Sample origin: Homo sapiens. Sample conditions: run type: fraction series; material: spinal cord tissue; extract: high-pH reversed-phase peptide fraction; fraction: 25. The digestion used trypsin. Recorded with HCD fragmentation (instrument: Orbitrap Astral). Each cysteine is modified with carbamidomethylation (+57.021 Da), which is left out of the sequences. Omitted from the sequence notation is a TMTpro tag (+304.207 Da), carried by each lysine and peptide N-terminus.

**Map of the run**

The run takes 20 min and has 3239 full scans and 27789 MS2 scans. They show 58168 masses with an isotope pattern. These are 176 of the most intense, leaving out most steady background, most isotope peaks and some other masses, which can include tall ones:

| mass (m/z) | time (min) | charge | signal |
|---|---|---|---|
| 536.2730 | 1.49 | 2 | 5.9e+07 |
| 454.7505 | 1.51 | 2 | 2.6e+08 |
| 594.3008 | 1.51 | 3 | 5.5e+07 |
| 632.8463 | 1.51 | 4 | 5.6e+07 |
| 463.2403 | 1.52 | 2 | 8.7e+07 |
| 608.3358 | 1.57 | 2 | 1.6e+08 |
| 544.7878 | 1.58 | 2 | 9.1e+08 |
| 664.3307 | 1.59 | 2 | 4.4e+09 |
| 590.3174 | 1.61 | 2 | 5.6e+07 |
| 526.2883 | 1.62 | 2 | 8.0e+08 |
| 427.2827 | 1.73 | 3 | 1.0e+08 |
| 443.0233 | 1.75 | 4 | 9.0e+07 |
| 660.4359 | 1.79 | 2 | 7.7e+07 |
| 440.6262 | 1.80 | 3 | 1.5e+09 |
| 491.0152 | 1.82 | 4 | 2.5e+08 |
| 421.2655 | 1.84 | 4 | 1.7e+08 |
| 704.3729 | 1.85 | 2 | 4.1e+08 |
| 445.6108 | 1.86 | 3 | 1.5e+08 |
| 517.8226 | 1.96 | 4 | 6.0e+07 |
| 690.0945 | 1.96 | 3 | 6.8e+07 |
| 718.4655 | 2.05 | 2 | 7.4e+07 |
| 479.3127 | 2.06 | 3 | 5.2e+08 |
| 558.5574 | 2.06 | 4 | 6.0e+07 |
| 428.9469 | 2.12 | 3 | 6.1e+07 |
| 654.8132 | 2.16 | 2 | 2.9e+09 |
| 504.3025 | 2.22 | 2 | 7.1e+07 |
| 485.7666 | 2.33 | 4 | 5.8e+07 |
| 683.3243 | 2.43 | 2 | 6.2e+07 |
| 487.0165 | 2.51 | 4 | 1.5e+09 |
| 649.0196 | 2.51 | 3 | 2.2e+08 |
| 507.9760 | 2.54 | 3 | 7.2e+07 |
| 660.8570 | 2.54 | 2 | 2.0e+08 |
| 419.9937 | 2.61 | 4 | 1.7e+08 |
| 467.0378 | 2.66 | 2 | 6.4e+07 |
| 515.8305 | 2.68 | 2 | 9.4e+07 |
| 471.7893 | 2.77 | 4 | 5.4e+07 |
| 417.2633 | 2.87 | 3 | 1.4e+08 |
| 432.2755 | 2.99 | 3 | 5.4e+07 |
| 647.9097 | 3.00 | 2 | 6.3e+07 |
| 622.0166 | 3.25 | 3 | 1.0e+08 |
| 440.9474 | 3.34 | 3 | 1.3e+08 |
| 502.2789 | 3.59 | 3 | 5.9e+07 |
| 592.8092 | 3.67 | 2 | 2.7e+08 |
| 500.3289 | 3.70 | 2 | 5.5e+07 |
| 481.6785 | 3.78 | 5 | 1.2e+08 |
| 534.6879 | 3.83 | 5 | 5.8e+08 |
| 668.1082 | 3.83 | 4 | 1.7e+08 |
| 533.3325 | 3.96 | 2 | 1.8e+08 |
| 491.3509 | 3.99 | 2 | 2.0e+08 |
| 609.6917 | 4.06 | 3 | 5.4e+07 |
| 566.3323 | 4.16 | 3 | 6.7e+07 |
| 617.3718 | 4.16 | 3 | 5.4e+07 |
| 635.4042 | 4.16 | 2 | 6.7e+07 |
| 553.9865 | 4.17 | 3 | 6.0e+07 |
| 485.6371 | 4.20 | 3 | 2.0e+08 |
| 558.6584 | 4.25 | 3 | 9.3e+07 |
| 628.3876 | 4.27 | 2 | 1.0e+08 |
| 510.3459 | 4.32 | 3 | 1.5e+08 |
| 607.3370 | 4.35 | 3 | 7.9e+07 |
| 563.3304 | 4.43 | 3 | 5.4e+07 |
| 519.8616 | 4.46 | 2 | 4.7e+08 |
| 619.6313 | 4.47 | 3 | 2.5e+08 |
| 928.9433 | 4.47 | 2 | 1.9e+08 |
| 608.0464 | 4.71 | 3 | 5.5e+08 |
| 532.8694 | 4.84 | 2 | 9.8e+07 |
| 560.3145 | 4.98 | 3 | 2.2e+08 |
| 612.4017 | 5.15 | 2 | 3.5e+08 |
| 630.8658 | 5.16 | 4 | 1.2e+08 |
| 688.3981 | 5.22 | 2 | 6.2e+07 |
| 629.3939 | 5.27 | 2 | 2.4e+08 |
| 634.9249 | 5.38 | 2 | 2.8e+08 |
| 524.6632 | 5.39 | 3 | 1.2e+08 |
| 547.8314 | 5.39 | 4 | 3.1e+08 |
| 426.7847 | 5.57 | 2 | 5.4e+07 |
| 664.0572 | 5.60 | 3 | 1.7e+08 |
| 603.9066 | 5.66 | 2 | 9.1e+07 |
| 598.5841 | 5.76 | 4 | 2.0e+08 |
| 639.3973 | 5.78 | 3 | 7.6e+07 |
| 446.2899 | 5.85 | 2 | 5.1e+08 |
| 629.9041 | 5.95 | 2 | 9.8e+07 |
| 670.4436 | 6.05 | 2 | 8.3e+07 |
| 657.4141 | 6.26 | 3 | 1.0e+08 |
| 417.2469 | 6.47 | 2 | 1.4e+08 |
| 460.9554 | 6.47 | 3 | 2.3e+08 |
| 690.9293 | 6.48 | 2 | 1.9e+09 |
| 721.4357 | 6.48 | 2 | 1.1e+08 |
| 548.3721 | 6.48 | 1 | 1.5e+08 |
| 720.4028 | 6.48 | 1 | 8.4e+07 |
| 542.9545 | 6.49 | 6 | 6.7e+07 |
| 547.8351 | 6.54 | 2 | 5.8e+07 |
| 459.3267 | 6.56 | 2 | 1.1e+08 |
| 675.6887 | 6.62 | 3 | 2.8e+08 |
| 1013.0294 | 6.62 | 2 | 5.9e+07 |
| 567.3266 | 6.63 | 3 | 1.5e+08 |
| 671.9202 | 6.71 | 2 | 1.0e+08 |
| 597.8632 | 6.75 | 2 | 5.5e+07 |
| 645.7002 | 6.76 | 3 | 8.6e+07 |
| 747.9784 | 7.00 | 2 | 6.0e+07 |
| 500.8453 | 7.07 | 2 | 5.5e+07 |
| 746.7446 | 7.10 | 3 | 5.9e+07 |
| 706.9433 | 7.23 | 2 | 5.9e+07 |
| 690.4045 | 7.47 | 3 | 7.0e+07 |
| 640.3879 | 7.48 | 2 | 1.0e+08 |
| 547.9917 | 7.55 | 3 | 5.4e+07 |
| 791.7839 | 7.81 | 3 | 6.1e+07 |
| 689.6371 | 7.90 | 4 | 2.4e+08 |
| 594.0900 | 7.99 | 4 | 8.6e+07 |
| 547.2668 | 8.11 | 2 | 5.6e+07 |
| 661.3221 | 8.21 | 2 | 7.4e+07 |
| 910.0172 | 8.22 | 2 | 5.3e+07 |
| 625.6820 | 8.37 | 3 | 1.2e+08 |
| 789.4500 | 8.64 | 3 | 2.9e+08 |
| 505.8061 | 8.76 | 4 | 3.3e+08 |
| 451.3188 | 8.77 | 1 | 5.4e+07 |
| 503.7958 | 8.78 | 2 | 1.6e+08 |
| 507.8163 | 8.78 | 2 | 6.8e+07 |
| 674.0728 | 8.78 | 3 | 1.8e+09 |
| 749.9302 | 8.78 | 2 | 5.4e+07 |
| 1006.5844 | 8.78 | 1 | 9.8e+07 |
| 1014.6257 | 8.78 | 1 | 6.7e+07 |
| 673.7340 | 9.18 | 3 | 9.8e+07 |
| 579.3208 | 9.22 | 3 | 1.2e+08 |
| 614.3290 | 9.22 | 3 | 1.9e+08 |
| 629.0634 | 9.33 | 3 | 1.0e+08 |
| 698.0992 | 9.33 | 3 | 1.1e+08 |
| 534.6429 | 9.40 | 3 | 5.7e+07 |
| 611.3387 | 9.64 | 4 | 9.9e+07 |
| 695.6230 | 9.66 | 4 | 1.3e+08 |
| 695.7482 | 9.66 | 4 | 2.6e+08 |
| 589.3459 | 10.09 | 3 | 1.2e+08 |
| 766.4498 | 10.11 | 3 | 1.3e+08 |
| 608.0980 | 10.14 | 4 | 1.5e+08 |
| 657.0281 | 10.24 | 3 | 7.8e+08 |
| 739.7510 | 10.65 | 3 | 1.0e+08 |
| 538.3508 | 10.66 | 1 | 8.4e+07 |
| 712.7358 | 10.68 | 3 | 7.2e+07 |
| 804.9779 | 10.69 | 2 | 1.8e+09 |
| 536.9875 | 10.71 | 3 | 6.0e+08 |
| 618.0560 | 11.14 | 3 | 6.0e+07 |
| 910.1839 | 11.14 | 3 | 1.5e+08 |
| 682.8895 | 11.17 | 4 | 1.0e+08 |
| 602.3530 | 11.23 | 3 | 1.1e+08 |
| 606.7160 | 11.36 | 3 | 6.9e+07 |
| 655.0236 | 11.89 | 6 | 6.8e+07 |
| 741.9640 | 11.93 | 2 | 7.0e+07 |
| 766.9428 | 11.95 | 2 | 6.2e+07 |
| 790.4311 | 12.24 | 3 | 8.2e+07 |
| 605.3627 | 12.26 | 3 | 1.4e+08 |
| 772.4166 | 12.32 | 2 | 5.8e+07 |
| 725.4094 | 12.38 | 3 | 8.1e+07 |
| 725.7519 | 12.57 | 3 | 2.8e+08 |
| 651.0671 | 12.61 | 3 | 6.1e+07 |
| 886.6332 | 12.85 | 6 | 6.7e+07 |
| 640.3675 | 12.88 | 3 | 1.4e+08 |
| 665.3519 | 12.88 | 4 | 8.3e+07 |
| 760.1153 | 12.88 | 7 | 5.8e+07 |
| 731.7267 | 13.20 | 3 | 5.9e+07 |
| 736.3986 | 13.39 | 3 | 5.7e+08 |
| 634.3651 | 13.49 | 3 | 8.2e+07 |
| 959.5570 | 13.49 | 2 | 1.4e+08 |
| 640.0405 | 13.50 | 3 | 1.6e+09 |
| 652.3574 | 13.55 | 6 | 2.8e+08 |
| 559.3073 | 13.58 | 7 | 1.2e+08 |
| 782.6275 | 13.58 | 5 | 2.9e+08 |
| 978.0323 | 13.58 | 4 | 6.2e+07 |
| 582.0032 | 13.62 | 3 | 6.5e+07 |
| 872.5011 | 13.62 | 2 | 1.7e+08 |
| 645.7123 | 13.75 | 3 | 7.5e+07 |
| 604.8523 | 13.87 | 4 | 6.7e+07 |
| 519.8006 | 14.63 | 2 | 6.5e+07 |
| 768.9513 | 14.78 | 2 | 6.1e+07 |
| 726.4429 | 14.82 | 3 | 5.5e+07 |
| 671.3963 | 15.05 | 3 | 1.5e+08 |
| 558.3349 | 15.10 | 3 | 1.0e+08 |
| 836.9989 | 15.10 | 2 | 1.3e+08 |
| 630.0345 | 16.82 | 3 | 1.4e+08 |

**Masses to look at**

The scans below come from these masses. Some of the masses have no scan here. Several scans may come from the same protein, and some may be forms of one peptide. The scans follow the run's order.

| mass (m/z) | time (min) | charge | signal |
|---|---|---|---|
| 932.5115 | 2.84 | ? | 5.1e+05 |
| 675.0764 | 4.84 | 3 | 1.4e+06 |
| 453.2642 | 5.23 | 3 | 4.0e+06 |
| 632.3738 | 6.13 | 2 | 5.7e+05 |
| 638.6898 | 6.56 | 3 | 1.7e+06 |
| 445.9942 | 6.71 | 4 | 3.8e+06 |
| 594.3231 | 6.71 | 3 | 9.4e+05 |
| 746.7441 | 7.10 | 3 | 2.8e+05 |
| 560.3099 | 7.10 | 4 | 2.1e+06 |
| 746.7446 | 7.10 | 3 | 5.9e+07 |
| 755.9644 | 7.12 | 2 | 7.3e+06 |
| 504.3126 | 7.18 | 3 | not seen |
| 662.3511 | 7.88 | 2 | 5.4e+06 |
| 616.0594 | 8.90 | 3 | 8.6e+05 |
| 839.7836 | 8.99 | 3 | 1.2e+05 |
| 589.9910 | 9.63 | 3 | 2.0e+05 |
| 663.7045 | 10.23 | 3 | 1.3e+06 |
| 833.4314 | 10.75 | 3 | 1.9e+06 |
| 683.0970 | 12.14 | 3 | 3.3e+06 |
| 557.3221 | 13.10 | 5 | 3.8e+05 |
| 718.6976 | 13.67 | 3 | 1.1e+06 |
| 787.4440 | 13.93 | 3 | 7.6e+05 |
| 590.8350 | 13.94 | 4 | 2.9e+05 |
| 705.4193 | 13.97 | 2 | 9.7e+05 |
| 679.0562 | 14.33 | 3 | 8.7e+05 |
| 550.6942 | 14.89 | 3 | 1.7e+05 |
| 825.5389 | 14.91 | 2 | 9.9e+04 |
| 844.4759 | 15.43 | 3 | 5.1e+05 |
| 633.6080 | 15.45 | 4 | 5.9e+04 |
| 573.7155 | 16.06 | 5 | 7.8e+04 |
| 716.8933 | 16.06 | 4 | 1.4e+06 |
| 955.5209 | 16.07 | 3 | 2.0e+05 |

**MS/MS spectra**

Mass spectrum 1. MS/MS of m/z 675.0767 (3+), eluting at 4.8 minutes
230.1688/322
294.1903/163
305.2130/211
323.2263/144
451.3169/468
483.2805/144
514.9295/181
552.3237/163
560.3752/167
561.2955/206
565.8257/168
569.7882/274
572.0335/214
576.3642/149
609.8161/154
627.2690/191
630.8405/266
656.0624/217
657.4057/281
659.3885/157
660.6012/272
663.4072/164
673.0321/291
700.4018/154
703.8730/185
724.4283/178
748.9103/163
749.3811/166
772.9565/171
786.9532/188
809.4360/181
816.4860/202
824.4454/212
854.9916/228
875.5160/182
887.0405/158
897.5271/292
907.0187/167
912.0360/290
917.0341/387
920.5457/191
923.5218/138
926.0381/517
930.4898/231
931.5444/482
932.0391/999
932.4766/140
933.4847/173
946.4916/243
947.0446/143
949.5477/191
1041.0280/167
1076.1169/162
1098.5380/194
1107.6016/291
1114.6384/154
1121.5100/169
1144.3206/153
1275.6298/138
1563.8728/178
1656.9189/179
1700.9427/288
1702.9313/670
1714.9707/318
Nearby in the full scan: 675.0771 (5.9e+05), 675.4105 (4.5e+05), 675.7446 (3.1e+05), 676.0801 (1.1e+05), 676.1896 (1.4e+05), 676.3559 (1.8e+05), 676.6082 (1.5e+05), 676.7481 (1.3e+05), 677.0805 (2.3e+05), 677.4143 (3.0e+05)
Fragment annotation:
* 305.2130 = cleaved tag
* 451.3169 = y1
* 576.3642 = b3
* 724.4283 = y11++
* 786.9532 = b13++
* 816.4860 = b5-NH3
* 1114.6384 = b9-NH3
Sequence: GLTTRPGSGLTNIK
Reliability: 60%

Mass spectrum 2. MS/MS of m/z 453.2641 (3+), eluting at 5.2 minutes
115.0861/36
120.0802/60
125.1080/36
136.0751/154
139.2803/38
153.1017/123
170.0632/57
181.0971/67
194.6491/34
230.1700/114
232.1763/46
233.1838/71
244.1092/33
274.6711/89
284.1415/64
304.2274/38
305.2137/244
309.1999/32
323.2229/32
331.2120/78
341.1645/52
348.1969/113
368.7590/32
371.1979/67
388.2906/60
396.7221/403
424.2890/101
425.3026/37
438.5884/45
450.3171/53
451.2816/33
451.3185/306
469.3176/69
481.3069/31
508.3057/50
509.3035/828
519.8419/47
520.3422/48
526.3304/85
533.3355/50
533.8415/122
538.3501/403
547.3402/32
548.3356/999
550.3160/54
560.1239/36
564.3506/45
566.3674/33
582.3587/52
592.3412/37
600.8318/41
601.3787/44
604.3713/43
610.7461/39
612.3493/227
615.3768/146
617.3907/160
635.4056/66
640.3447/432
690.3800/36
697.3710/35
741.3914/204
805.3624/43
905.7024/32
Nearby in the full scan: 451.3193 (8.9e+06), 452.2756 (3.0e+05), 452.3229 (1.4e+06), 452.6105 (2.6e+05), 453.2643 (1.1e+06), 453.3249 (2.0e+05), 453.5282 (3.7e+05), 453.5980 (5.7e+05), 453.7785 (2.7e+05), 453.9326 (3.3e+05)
Fragment annotation:
* 120.0802 = Imm-F
* 305.2137 = cleaved tag
* 309.1999 = y3++
* 424.2890 = a1
* 451.3185 = y1
* 481.3069 = a2
* 509.3035 = b2
* 520.3422 = y2
* 612.3493 = a3
* 617.3907 = y3
* 640.3447 = b3
* 741.3914 = b4
Sequence: FGMTPS(-18.01)K
Reliability: 60%
Other candidates: FGMT(-18.01)PSK (confidence 5%)
Same sequence; the site is what is uncertain.

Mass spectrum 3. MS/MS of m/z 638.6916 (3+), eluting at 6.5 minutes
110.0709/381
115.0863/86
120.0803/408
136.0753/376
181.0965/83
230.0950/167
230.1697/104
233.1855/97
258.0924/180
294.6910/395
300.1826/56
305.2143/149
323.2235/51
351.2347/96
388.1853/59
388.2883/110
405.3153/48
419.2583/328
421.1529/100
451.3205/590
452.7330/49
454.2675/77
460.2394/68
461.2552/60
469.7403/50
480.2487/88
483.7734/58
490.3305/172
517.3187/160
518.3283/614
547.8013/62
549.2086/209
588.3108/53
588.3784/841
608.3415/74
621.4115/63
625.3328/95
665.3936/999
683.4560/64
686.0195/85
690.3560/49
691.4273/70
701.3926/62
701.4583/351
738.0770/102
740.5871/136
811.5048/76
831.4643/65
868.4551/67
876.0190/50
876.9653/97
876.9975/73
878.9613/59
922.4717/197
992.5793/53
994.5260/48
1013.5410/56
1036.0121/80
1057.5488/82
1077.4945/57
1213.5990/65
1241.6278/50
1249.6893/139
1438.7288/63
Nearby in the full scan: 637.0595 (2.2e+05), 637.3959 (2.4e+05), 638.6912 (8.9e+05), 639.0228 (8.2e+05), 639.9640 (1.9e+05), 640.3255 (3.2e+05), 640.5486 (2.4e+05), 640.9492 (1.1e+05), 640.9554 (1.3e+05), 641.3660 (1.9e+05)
Fragment annotation:
* 110.0709 = Imm-H
* 120.0803 = Imm-F
* 136.0753 = Imm-Y
* 230.0950 = int PC-CO
* 258.0924 = int PC
* 294.6910 = y2++
* 305.2143 = cleaved tag
* 351.2347 = y3++
* 419.2583 = b1
* 421.1529 = int PCY
* 451.3205 = y1
* 490.3305 = a2
* 518.3283 = b2
* 549.2086 = int PCYQ
* 588.3784 = y2
* 625.3328 = y7++
* 665.3936 = b3
* 683.4560 = y3-H2O
* 690.3560 = y8-NH3++
* 701.4583 = y3
* 811.5048 = y4-H2O
* 922.4717 = b5
* 992.5793 = y5
* 1213.5990 = b7
* 1249.6893 = y7
Sequence: NVFPCYQLHK
Reliability: 98%

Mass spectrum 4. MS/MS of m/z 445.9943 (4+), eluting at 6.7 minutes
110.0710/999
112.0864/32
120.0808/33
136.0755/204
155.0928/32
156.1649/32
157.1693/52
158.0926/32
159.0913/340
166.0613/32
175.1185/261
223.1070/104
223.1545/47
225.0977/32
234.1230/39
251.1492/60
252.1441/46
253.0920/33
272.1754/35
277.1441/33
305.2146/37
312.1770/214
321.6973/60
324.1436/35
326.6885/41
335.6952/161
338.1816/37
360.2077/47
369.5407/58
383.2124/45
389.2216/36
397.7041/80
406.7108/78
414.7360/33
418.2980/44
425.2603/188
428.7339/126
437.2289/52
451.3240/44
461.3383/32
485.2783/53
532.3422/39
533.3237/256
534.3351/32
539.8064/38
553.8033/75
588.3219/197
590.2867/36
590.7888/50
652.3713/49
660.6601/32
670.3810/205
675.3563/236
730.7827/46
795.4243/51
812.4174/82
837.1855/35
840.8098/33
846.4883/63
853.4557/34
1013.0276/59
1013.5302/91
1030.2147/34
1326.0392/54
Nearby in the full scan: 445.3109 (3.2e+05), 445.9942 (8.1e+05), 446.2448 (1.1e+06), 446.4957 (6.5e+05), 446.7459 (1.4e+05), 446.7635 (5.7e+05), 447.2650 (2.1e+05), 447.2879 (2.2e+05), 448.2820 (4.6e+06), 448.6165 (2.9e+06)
Fragment annotation:
* 110.0710 = Imm-H
* 112.0864 = Imm-R-NH3
* 136.0755 = Imm-Y
* 158.0926 = y1-NH3
* 159.0913 = Imm-W
* 175.1185 = y1
* 223.1545 = int IH-CO
* 225.0977 = int HS
* 251.1492 = int IH
* 253.0920 = int DH
* 305.2146 = cleaved tag
* 312.1770 = y2
* 324.1436 = int HW
* 326.6885 = b3-H2O++
* 335.6952 = b3++
* 338.1816 = y5++
* 369.5407 = b6+++
* 397.7041 = y6-H2O++
* 406.7108 = y6++
* 418.2980 = b1
* 425.2603 = y3
* 428.7339 = b4++
* 437.2289 = int HWI
* 485.2783 = b5++
* 533.3237 = b2
* 553.8033 = b6++
* 588.3219 = y4
* 652.3713 = b3-H2O
* 670.3810 = b3
* 675.3563 = y5
* 812.4174 = y6
Sequence: LDHWIHSYLHR
Reliability: 99%

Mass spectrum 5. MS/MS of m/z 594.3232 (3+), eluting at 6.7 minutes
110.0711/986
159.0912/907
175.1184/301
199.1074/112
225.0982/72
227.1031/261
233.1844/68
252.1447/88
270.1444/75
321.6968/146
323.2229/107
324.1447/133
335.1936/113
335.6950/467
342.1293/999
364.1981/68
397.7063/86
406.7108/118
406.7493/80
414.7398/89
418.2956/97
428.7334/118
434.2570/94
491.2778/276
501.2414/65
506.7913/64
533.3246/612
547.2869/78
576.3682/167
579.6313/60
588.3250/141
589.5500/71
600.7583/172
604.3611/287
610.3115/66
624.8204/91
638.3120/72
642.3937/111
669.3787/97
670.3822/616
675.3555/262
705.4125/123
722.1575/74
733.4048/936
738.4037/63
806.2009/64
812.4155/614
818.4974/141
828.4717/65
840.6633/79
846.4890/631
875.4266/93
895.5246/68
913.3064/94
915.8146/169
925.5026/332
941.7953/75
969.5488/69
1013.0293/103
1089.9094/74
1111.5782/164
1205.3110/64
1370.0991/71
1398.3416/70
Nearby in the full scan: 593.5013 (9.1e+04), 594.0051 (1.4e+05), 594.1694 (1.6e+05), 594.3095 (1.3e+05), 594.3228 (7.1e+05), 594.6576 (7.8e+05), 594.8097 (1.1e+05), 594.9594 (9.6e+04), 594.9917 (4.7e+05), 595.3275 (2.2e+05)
Same neutral mass as scan 4, in a different charge state and at about the same time. Recurring here: that scan's b3, b3++, b4++, y1, y4, y5, y6 and y6++.
Fragment annotation:
* 110.0711 = Imm-H
* 159.0912 = Imm-W
* 175.1184 = y1
* 225.0982 = int HS
* 324.1447 = int HW
* 335.6950 = b3++
* 397.7063 = y6-H2O++
* 406.7108 = y6++
* 418.2956 = b1
* 428.7334 = b4++
* 501.2414 = int IHSY
* 533.3246 = b2
* 547.2869 = y8-H2O++
* 588.3250 = y4
* 624.8204 = y9++
* 642.3937 = a3
* 670.3822 = b3
* 675.3555 = y5
* 812.4155 = y6
* 925.5026 = y7
* 969.5488 = b5
* 1111.5782 = y8
Sequence: LDHWIHSYLHR
Reliability: 99%

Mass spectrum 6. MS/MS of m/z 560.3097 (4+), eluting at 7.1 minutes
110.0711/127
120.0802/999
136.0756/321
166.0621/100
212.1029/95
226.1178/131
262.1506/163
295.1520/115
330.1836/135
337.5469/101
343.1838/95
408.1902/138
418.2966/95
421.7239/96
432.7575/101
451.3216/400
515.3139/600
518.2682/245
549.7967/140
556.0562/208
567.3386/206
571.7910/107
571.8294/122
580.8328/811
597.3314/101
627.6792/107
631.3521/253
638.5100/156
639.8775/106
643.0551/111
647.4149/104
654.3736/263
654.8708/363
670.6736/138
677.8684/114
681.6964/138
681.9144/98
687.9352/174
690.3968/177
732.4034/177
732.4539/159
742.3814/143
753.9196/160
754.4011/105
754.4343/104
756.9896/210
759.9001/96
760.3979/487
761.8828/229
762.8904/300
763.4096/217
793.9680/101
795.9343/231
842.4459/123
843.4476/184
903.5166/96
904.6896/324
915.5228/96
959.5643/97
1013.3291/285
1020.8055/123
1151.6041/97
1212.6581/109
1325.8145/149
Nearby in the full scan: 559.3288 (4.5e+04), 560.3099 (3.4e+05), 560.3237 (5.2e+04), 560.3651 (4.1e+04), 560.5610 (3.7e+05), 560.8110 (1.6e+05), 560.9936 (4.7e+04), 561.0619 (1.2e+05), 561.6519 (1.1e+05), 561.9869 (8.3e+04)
Fragment annotation:
* 120.0802 = Imm-F
* 136.0756 = Imm-Y
* 262.1506 = y2
* 421.7239 = y7-H2O++
* 515.3139 = b3++
* 518.2682 = y4
* 556.0562 = parent-NH3++++
* 571.8294 = b4-H2O++
* 580.8328 = b4++
* 631.3521 = y5
* 654.3736 = b5++
* 654.8708 = b5++ isotope
* 732.4034 = y6
* 753.9196 = b7++
* 795.9343 = b8-NH3++
* 842.4459 = y7-H2O
Sequence: KYEMFAQTLQQSR
Reliability: 99%

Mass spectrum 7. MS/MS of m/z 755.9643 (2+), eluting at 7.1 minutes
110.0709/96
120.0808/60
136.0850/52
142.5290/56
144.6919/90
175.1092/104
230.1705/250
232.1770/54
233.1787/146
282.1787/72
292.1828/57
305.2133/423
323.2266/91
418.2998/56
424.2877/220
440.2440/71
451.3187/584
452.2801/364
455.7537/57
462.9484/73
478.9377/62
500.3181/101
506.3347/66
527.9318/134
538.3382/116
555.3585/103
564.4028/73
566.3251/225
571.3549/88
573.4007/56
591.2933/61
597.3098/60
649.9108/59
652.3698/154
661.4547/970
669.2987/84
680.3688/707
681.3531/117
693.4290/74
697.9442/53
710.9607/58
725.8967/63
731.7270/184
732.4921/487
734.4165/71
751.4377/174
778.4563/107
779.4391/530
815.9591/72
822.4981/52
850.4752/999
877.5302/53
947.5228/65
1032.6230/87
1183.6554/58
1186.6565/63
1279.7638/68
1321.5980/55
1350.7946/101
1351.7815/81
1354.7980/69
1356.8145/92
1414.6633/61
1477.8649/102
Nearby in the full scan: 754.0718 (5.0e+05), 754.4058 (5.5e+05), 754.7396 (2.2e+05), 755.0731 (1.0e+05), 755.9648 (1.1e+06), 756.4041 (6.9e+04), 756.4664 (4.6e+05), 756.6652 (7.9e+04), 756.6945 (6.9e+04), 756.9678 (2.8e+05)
Fragment annotation:
* 120.0808 = Imm-F
* 282.1787 = int APL
* 305.2133 = cleaved tag
* 424.2877 = a1
* 451.3187 = y1
* 452.2801 = b1
* 564.4028 = y2
* 566.3251 = b2
* 652.3698 = a3
* 661.4547 = y3
* 680.3688 = b3
* 732.4921 = y4
* 751.4377 = a4
* 779.4391 = b4
* 850.4752 = b5
* 947.5228 = b6
Sequence: FNNVAPLK
Reliability: 99%

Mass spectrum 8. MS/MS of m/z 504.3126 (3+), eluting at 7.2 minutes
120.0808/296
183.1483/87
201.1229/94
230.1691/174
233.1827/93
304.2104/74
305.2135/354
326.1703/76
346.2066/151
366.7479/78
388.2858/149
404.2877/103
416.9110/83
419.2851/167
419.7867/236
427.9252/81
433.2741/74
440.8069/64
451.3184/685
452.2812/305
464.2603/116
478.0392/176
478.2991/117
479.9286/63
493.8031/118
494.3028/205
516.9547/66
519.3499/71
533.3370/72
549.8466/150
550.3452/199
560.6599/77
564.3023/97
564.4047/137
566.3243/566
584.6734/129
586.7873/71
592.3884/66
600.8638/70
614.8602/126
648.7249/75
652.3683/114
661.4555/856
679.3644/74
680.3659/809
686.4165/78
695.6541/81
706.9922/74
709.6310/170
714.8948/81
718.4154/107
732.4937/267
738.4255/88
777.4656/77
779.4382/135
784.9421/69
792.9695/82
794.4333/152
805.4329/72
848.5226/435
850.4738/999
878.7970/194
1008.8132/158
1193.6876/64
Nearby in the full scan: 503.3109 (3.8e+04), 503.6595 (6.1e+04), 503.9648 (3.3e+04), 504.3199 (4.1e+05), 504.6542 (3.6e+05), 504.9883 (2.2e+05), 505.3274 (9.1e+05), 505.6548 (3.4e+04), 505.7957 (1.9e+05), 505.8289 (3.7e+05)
Same neutral mass as scan 7, in a different charge state and at about the same time. Shared peaks include that scan's b2, b3, b4, b5, y1, y2, y3 and y4.
Fragment annotation:
* 120.0808 = Imm-F
* 305.2135 = cleaved tag
* 366.7479 = y4++
* 451.3184 = y1
* 452.2812 = b1
* 564.4047 = y2
* 566.3243 = b2
* 652.3683 = a3
* 661.4555 = y3
* 680.3659 = b3
* 732.4937 = y4
* 779.4382 = b4
* 850.4738 = b5
Sequence: FNNVAPLK
Reliability: 99%

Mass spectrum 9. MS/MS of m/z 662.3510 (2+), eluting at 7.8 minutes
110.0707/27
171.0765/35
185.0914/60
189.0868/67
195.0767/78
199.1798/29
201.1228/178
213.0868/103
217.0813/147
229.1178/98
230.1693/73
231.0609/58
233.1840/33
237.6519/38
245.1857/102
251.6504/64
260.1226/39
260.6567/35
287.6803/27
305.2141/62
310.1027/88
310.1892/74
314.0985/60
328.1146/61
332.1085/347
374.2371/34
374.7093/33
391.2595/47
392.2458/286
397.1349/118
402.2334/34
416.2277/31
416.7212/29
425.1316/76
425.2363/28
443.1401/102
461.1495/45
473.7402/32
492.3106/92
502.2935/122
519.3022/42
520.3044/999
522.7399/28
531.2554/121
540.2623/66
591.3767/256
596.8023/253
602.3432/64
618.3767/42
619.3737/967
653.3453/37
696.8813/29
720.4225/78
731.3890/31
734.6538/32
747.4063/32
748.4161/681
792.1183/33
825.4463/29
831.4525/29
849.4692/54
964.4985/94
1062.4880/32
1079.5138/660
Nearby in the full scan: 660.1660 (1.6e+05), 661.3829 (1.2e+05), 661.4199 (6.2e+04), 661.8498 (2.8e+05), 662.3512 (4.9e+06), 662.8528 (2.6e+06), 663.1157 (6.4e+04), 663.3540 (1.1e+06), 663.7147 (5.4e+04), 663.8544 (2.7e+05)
Fragment annotation:
* 189.0868 = int TD-CO
* 201.1228 = int VE-CO
* 217.0813 = int TD
* 229.1178 = int VE
* 231.0609 = int DD
* 245.1857 = y2
* 305.2141 = cleaved tag
* 314.0985 = int TDD-H2O
* 332.1085 = int TDD
* 392.2458 = b1
* 461.1495 = int ETDD
* 492.3106 = a2
* 502.2935 = b2-H2O
* 520.3044 = b2
* 591.3767 = a3
* 602.3432 = b3-NH3
* 619.3737 = b3
* 653.3453 = parent-H2O++
* 720.4225 = a4
* 731.3890 = b4-NH3
* 748.4161 = b4
* 831.4525 = b5-H2O
* 849.4692 = b5
* 964.4985 = b6
* 1062.4880 = b7-NH3
* 1079.5138 = b7
Sequence: SQVETDDLI
Reliability: 99%

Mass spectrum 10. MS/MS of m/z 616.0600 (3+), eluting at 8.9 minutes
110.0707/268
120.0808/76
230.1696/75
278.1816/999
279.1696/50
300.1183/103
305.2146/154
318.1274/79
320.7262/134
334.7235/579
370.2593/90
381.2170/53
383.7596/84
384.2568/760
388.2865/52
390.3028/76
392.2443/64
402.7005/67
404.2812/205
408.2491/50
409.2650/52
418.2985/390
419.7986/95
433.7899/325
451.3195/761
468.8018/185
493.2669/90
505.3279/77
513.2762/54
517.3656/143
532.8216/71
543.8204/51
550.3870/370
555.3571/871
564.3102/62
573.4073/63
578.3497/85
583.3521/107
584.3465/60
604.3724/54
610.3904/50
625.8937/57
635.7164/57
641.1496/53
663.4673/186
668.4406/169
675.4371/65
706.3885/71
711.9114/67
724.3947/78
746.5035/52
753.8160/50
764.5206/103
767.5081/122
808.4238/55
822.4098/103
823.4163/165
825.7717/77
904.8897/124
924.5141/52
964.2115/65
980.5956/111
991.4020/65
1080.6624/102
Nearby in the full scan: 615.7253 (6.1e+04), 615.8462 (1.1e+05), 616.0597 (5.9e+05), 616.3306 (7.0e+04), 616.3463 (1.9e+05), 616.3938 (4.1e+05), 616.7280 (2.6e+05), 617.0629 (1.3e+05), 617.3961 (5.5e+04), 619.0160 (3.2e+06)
Fragment annotation:
* 110.0707 = Imm-H
* 278.1816 = b2++
* 300.1183 = int SET-H2O
* 305.2146 = cleaved tag
* 318.1274 = int SET
* 334.7235 = b3++
* 384.2568 = b4++
* 390.3028 = a1
* 418.2985 = b1
* 433.7899 = b5++
* 451.3195 = y1
* 532.8216 = b7-H2O++
* 550.3870 = y2
* 555.3571 = b2
* 583.3521 = b8-H2O++
* 610.3904 = parent-NH3+++
* 663.4673 = y3
* 668.4406 = b3
* 746.5035 = y4-H2O
* 764.5206 = y4
* 767.5081 = b4
* 980.5956 = y6
Sequence: LHIVVSETLVK
Reliability: 99%

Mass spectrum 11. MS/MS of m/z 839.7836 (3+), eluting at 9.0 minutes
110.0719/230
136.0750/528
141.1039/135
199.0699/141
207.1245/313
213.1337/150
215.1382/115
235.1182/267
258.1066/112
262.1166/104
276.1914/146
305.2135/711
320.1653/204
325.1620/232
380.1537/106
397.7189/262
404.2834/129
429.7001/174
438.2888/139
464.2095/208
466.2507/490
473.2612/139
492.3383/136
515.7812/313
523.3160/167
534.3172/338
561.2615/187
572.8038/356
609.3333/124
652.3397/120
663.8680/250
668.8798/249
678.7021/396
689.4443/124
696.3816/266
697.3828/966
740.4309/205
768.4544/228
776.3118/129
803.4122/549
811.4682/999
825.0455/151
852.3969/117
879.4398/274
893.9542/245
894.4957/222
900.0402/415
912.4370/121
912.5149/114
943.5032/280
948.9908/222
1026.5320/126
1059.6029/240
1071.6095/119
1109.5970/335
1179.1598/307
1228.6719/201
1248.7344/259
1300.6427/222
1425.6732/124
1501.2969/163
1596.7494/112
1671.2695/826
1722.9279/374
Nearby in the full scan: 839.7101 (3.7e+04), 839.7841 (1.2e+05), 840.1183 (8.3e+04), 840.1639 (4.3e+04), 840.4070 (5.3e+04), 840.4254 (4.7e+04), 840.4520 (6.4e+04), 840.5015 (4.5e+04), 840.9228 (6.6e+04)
Fragment annotation:
* 110.0719 = Imm-H
* 136.0750 = Imm-Y
* 305.2135 = cleaved tag
* 397.7189 = y4-NH3++
* 464.2095 = int TNFT
* 466.2507 = b6++
* 515.7812 = b7++
* 534.3172 = b3
* 572.8038 = b8++
* 663.8680 = b10-H2O++
* 697.3828 = b4
* 803.4122 = b12++
* 811.4682 = y4
* 894.4957 = y5-H2O
* 912.5149 = y5
Sequence: TAGYPHVNVTNFTSSWK
Reliability: 90%

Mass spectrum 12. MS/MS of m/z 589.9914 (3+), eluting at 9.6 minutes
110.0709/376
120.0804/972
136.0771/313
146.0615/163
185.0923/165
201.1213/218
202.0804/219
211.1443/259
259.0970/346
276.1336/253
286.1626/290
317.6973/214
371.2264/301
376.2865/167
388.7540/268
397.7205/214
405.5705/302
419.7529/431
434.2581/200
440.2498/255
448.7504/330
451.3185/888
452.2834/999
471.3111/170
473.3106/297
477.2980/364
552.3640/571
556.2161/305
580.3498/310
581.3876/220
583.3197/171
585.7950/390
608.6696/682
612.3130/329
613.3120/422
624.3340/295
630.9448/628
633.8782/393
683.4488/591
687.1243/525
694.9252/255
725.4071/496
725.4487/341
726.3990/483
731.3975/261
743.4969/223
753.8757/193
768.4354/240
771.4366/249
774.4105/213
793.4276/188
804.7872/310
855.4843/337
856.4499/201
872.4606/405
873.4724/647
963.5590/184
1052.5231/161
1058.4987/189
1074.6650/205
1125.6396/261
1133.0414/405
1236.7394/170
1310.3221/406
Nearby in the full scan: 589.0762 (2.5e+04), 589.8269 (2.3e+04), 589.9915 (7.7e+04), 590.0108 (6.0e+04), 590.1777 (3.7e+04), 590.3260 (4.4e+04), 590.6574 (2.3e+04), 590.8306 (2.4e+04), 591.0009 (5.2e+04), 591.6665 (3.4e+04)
Fragment annotation:
* 120.0804 = Imm-F
* 448.7504 = y5++
* 451.3185 = y1
* 452.2834 = b1
* 552.3640 = y2
* 612.3130 = b2
* 725.4071 = b3
* 768.4354 = y4
* 872.4606 = b4
Sequence: FCLFQSETK
Reliability: 99%

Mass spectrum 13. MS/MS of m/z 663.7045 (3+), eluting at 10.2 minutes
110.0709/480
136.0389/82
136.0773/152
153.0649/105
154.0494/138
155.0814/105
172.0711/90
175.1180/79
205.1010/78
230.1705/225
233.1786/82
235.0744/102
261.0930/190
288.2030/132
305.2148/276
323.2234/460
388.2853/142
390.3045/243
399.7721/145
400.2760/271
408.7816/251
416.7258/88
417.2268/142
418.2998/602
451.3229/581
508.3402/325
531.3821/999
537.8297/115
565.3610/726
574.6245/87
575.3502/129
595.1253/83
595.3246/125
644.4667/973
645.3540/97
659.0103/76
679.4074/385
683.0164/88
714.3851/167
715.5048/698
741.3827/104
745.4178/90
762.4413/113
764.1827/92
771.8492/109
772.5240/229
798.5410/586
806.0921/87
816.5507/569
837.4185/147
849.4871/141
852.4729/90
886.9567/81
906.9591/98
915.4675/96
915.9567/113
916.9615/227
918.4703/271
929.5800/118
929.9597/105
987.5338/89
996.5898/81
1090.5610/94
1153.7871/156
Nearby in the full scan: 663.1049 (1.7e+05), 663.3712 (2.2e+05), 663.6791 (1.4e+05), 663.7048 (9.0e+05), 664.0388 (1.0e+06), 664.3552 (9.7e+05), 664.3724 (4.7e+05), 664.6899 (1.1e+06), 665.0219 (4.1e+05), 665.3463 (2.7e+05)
Fragment annotation:
* 172.0711 = int NG
* 235.0744 = int SM(+15.99)
* 305.2148 = cleaved tag
* 390.3045 = a1
* 418.2998 = b1
* 451.3229 = y1
* 508.3402 = y2
* 531.3821 = b2
* 565.3610 = y3
* 644.4667 = b3
* 679.4074 = y4
* 715.5048 = b4
* 762.4413 = y5-CH4SO
* 798.5410 = b5-H2O
* 816.5507 = b5
* 929.5800 = b6-H2O
Sequence: LLLATMESM(+15.99)NGGK
Reliability: 90%
Other candidates: LLLATM(+15.99)ESMNGGK (confidence 5%)
Same sequence; the site is what is uncertain.

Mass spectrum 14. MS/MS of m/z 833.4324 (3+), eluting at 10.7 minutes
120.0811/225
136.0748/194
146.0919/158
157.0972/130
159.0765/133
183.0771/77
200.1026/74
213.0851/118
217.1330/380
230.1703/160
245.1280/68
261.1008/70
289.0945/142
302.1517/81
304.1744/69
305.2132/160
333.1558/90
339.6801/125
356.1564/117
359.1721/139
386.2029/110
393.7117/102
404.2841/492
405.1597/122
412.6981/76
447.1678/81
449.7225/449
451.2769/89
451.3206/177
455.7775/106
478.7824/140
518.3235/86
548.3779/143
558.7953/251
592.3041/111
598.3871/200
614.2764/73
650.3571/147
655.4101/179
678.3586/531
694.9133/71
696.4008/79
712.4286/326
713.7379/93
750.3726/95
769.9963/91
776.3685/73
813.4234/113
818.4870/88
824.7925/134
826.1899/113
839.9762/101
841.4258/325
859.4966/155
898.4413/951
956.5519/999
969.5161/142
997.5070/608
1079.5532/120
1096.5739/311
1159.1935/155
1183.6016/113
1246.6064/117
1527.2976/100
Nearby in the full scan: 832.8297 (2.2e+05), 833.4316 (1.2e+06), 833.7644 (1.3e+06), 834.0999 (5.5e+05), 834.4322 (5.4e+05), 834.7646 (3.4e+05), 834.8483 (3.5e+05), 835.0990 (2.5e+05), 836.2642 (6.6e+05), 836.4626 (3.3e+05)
Fragment annotation:
* 120.0811 = Imm-F
* 136.0748 = Imm-Y
* 157.0972 = int GV
* 159.0765 = int SA
* 200.1026 = int AQ
* 217.1330 = int PF-CO
* 245.1280 = int PF
* 261.1008 = int QC-CO
* 289.0945 = int QC
* 302.1517 = int PFG
* 305.2132 = cleaved tag
* 359.1721 = int PFGG
* 386.2029 = int VSAQ
* 404.2841 = b1
* 405.1597 = int CPF
* 447.1678 = int SAQC
* 451.3206 = y1
* 478.7824 = y6++
* 518.3235 = b2
* 558.7953 = y7++
* 598.3871 = y2
* 650.3571 = a3
* 655.4101 = y3
* 678.3586 = b3
* 712.4286 = y4
* 813.4234 = a4
* 841.4258 = b4
* 859.4966 = y5
* 898.4413 = b5
* 956.5519 = y6
* 969.5161 = a6
* 997.5070 = b6
* 1079.5532 = b7-NH3
* 1096.5739 = b7
* 1183.6016 = b8
Sequence: VNCYGVVSAQCPFGGFK
Reliability: 99%

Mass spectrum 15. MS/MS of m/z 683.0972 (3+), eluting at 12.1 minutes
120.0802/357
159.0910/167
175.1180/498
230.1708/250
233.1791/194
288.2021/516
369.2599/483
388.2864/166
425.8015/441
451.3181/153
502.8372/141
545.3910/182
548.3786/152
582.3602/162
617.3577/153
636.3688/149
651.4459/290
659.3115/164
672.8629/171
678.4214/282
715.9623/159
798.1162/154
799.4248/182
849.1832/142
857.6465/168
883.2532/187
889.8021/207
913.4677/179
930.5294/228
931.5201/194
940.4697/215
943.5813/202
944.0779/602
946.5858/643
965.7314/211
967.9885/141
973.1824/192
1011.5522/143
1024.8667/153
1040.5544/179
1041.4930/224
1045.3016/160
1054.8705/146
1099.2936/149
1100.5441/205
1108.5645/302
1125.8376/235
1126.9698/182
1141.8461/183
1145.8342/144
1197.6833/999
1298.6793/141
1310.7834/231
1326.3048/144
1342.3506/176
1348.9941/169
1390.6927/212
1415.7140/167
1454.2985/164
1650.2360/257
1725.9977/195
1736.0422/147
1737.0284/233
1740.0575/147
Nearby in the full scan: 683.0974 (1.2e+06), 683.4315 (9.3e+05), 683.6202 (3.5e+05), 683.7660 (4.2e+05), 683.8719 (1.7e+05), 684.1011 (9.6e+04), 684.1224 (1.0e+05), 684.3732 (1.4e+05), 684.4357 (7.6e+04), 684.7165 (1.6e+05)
Fragment annotation:
* 175.1180 = y1
* 288.2021 = y2
* 369.2599 = b1++
* 425.8015 = b2++
* 502.8372 = b4++
* 617.3577 = y5
* 651.4459 = b7++
* 715.9623 = b8++
* 930.5294 = y8
* 1197.6833 = y11
* 1310.7834 = y12
Sequence: KLPGIALELSELR
Reliability: 99%

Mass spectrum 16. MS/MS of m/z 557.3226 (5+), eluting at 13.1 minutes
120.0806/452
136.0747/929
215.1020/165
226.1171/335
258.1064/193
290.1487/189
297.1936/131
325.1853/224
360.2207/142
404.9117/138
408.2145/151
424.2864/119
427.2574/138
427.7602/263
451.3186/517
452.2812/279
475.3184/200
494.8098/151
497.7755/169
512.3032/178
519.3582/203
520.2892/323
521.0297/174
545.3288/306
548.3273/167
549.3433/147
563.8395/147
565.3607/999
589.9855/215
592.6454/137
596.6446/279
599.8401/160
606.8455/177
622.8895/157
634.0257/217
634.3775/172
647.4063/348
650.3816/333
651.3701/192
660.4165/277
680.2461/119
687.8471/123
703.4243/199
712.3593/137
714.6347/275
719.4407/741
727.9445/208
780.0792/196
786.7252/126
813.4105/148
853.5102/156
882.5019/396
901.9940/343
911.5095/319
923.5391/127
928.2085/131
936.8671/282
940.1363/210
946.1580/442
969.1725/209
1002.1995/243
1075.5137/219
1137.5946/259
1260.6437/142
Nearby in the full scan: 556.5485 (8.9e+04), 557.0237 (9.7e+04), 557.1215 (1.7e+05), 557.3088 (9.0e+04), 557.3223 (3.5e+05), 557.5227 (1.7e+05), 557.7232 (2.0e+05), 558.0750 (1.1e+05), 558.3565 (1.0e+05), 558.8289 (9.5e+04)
Fragment annotation:
* 120.0806 = Imm-F
* 136.0747 = Imm-Y
* 226.1171 = int PAG
* 258.1064 = int EGA
* 325.1853 = int PAGV
* 424.2864 = a1
* 451.3186 = y1
* 452.2812 = b1
* 494.8098 = y7++
* 545.3288 = y8++
* 548.3273 = y2-NH3
* 565.3607 = b2
* 647.4063 = y3-NH3
* 650.3816 = y11-NH3++
* 719.4407 = b4
* 882.5019 = b5
Sequence: FLPGYVGGIQEGAVTPAGVVNK with an M+1 precursor
Reliability: 90%

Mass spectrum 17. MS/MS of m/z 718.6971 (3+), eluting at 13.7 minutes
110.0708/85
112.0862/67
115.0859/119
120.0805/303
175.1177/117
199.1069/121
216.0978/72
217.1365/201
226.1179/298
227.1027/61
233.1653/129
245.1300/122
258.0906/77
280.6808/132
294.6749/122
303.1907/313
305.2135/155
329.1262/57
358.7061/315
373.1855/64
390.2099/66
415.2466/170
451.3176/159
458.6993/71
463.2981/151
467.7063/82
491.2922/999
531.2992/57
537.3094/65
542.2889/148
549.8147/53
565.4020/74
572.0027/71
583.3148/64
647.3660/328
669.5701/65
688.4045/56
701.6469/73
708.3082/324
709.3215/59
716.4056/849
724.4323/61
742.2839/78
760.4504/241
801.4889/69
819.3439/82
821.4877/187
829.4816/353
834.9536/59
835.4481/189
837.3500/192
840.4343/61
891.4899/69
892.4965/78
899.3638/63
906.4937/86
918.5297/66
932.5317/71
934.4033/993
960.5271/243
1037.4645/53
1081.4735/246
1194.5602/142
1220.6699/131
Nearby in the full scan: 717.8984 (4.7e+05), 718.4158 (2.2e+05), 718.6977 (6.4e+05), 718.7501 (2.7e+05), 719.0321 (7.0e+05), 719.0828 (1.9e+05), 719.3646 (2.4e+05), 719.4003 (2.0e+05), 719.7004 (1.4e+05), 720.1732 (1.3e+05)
Fragment annotation:
* 112.0862 = Imm-R-NH3
* 120.0805 = Imm-F
* 175.1177 = y1
* 199.1069 = int PE-CO
* 216.0978 = int TN
* 217.1365 = int IM-CO
* 226.1179 = int PQ
* 227.1027 = int PE
* 245.1300 = int IM
* 305.2135 = cleaved tag
* 373.1855 = y3-NH3
* 390.2099 = y3
* 458.6993 = y8-H2O++
* 463.2981 = a1
* 467.7063 = y8++
* 491.2922 = b1
* 688.4045 = a3
* 708.3082 = y6
* 716.4056 = b3
* 801.4889 = a4
* 819.3439 = y7-H2O
* 829.4816 = b4
* 837.3500 = y7
* 932.5317 = a5
* 934.4033 = y8
* 960.5271 = b5
* 1081.4735 = y9
* 1194.5602 = y10
* 1220.6699 = b7
Sequence: WPQIMIFPEGTCTNR
Reliability: 99%
Likely co-fragmented peptide: ENVIMSQILPCIK/3 at m/z 718.42, with y1 451.3176, b3 647.3660, y3 724.4323, b4 760.4504, y4 821.4877, b5 891.4899

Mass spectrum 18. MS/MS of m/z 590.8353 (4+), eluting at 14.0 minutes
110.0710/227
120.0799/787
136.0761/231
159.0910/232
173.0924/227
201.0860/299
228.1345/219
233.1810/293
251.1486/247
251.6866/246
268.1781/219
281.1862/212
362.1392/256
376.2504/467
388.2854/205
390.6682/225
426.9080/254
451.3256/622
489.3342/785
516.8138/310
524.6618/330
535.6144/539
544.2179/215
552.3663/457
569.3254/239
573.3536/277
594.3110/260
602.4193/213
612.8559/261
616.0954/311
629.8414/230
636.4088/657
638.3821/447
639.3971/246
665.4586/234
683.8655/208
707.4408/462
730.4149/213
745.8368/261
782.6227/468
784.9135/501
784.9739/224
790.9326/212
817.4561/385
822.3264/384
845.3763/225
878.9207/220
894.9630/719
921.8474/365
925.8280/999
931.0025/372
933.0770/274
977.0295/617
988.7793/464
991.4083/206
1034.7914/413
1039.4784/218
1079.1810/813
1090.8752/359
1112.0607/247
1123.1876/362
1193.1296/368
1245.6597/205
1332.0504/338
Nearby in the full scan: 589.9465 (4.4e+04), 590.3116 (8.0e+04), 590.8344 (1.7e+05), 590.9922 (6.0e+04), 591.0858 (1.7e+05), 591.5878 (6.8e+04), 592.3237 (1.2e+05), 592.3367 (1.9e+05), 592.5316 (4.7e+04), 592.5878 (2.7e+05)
Fragment annotation:
* 110.0710 = Imm-H
* 120.0799 = Imm-F
* 268.1781 = y2-NH3++
* 362.1392 = int ETM
* 376.2504 = b1
* 451.3256 = y1
* 489.3342 = b2
* 516.8138 = y6-H2O++
* 552.3663 = y2
* 573.3536 = y7-H2O++
* 636.4088 = b3
* 665.4586 = y3
* 707.4408 = b4
Sequence: ALFAETMELHTFLTK
Reliability: 99%

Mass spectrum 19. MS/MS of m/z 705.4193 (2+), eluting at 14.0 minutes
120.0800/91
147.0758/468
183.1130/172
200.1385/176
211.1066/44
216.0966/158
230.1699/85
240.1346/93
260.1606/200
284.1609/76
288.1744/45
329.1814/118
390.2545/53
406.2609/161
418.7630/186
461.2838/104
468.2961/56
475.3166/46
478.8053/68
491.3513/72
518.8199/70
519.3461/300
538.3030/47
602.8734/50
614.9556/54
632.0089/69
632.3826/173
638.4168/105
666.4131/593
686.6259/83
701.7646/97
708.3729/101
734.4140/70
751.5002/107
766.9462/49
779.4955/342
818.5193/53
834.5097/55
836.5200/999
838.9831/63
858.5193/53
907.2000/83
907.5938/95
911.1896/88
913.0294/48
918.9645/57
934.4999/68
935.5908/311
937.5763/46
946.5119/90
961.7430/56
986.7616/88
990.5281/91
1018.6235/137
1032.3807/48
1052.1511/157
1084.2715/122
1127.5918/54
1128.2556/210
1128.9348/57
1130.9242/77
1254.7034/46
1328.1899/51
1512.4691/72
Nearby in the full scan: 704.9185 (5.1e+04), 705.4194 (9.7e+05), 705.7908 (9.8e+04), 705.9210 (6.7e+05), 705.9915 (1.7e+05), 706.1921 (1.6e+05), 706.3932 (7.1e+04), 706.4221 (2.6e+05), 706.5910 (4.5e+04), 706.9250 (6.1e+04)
Fragment annotation:
* 120.0800 = Imm-F
* 147.0758 = y1
* 216.0966 = int TN
* 260.1606 = y2
* 329.1814 = int TNL
* 406.2609 = b1
* 491.3513 = a2
* 519.3461 = b2
* 638.4168 = a3
* 666.4131 = b3
* 751.5002 = a4
* 779.4955 = b4
* 836.5200 = b5
* 907.5938 = a6
* 935.5908 = b6
* 1018.6235 = b7-H2O
Sequence: TLFLGVTNLQ
Reliability: 99%

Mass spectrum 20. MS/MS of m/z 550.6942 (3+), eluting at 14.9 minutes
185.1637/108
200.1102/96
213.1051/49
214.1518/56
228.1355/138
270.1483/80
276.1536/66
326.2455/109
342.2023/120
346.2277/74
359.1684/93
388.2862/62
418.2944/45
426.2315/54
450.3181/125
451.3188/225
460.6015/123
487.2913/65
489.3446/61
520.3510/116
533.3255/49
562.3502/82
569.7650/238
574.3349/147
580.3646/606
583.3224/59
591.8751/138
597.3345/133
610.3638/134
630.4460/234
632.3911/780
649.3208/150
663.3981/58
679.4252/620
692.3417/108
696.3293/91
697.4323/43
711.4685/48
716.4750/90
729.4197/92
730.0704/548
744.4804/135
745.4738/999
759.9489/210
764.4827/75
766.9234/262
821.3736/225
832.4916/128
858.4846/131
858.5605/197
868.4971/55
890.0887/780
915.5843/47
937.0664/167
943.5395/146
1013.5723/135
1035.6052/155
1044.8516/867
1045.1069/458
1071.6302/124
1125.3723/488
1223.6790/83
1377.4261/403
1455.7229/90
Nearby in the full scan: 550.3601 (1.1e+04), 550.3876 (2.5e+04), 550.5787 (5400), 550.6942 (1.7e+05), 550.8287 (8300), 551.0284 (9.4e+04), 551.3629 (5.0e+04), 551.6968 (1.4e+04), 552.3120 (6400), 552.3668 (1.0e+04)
Fragment annotation:
* 326.2455 = int VLL
* 342.2023 = int LVE
* 418.2944 = b1
* 451.3188 = y1
* 533.3255 = b2
* 562.3502 = y2-H2O
* 580.3646 = y2
* 632.3911 = b3
* 679.4252 = y3
* 745.4738 = b4
* 858.5605 = b5
Sequence: LDVLLLVEK
Reliability: 99%

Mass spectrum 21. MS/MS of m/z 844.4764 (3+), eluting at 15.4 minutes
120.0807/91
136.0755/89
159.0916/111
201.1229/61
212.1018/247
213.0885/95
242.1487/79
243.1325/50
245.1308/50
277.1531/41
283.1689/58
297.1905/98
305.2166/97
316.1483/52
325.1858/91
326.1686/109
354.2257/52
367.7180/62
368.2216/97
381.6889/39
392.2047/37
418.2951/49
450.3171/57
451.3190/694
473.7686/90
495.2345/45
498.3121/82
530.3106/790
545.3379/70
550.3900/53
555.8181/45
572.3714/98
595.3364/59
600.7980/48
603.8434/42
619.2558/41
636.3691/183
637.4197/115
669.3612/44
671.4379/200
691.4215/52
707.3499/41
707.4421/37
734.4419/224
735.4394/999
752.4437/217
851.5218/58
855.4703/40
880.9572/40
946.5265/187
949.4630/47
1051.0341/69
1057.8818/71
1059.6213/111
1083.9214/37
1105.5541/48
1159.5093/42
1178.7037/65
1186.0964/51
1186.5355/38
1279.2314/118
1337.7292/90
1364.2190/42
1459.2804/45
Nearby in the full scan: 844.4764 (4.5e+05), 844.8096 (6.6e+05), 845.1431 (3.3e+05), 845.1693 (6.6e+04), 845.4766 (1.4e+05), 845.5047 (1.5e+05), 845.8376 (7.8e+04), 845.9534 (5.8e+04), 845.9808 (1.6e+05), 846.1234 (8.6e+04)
Fragment annotation:
* 120.0807 = Imm-F
* 201.1229 = int TV
* 212.1018 = int PN
* 243.1325 = int LE
* 245.1308 = int ML
* 305.2166 = cleaved tag
* 316.1483 = int TVD
* 325.1858 = int PNL
* 367.7180 = y4-H2O++
* 418.2951 = b1
* 451.3190 = y1
* 550.3900 = y2
* 572.3714 = b3-CH4SO
* 636.3691 = b3
* 637.4197 = y3
* 671.4379 = b4-CH4SO
* 707.4421 = a4
* 734.4419 = y4-H2O
* 735.4394 = b4
* 752.4437 = y4
* 851.5218 = y5
* 946.5265 = b6
* 1059.6213 = b7
* 1337.7292 = b9
Sequence: LM(+15.99)AVPNLFMLETVDSVK
Reliability: 99%

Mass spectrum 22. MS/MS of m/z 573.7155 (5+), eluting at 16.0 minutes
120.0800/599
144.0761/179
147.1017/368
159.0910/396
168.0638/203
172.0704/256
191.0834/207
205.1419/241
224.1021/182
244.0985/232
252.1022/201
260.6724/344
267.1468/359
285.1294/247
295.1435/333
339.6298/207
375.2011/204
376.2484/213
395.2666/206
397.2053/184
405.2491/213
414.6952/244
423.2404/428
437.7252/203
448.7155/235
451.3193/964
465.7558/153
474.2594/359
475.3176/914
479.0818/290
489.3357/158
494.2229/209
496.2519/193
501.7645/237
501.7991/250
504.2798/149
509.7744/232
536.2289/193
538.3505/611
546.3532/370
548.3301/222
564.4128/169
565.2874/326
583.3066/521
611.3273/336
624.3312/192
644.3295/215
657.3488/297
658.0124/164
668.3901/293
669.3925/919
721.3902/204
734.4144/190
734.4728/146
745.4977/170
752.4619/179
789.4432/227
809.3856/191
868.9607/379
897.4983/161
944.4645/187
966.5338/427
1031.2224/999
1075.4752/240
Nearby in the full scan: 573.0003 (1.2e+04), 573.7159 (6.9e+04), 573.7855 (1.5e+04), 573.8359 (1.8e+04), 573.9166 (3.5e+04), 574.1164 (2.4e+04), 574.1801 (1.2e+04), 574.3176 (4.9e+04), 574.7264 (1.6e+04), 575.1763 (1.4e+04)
Fragment annotation:
* 120.0800 = Imm-F
* 260.6724 = y2-H2O++
* 376.2484 = b1
* 397.2053 = int GPEI
* 451.3193 = y1
* 475.3176 = b2
* 538.3505 = y2
* 546.3532 = b3
* 669.3925 = y3
* 789.4432 = b5
Sequence: AVANETGAFFFLINGPEIMSK
Reliability: 90%

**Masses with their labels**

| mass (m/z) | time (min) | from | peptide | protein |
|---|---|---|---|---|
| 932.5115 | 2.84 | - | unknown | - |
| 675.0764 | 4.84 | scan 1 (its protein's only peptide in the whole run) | GLTTRPGSGLTNIK (uncertain) | APP, if the peptide is right (rests on one peptide) |
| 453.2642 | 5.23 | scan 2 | FGMTPS(-18.01)K (uncertain) | VCP, if the peptide is right |
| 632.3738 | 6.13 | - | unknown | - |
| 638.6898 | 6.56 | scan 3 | NVFPCYQLHK | COL14A1 |
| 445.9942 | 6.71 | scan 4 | LDHWIHSYLHR | PLCD3 |
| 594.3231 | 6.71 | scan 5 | LDHWIHSYLHR | PLCD3 |
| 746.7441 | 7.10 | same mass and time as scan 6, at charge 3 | KYEMFAQTLQQSR | VCP |
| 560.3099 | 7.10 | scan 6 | KYEMFAQTLQQSR | VCP |
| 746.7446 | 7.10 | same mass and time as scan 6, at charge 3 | KYEMFAQTLQQSR | VCP |
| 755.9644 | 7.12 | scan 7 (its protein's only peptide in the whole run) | FNNVAPLK | CNTNAP1 (rests on one peptide) |
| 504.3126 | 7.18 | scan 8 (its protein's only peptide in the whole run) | FNNVAPLK | CNTNAP1 (rests on one peptide) |
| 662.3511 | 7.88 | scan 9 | SQVETDDLI | AQP4 |
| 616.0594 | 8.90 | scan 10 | LHIVVSETLVK | COL14A1 |
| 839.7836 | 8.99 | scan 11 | TAGYPHVNVTNFTSSWK | SPTB |
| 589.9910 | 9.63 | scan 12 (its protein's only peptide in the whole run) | FCLFQSETK | LTF (rests on one peptide) |
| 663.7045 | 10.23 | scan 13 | LLLATMESM(+15.99)NGGK (site uncertain) | ALDH1A1 |
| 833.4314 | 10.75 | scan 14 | VNCYGVVSAQCPFGGFK | ALDH1A1 |
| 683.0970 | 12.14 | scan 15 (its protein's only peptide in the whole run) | KLPGIALELSELR | LAMA1 (rests on one peptide) |
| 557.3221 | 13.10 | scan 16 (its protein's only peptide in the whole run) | FLPGYVGGIQEGAVTPAGVVNK with an M+1 precursor | DHCR7 (rests on one peptide) |
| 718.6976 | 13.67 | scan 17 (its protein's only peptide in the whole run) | WPQIMIFPEGTCTNR | LPCAT1 (rests on one peptide) |
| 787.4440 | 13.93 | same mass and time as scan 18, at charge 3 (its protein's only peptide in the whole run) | ALFAETMELHTFLTK | SPIRE1 (rests on one peptide) |
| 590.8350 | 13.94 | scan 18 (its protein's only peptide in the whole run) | ALFAETMELHTFLTK | SPIRE1 (rests on one peptide) |
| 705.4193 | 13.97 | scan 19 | TLFLGVTNLQ | COL14A1 |
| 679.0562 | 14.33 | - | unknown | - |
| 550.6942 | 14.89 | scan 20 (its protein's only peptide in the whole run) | LDVLLLVEK | ARAP2 (rests on one peptide) |
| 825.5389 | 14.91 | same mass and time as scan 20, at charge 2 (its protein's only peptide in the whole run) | LDVLLLVEK | ARAP2 (rests on one peptide) |
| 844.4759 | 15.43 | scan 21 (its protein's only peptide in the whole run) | LM(+15.99)AVPNLFMLETVDSVK | PLPBP (rests on one peptide) |
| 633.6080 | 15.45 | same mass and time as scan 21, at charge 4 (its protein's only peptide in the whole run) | LM(+15.99)AVPNLFMLETVDSVK | PLPBP (rests on one peptide) |
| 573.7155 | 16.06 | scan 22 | AVANETGAFFFLINGPEIMSK | VCP |
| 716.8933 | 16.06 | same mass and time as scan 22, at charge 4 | AVANETGAFFFLINGPEIMSK | VCP |
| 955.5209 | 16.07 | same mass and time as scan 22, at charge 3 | AVANETGAFFFLINGPEIMSK | VCP |

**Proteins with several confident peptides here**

- Scans 3, 10 and 19: 3 peptides of Collagen alpha-1(XIV) chain (COL14A1, Q05707). These scans cover residues 917-926, 1257-1266 and 1360-1370 of its 1796 residues.
- Scans 6 and 22: 2 peptides of Transitional endoplasmic reticulum ATPase (VCP, P55072). These scans cover residues 257-277 and 754-766 of its 806 residues. Scan 2 may belong here too.
- Scans 13 and 14: 2 peptides of Aldehyde dehydrogenase 1A1 (ALDH1A1, P00352). These scans cover residues 101-113 and 454-470 of its 501 residues.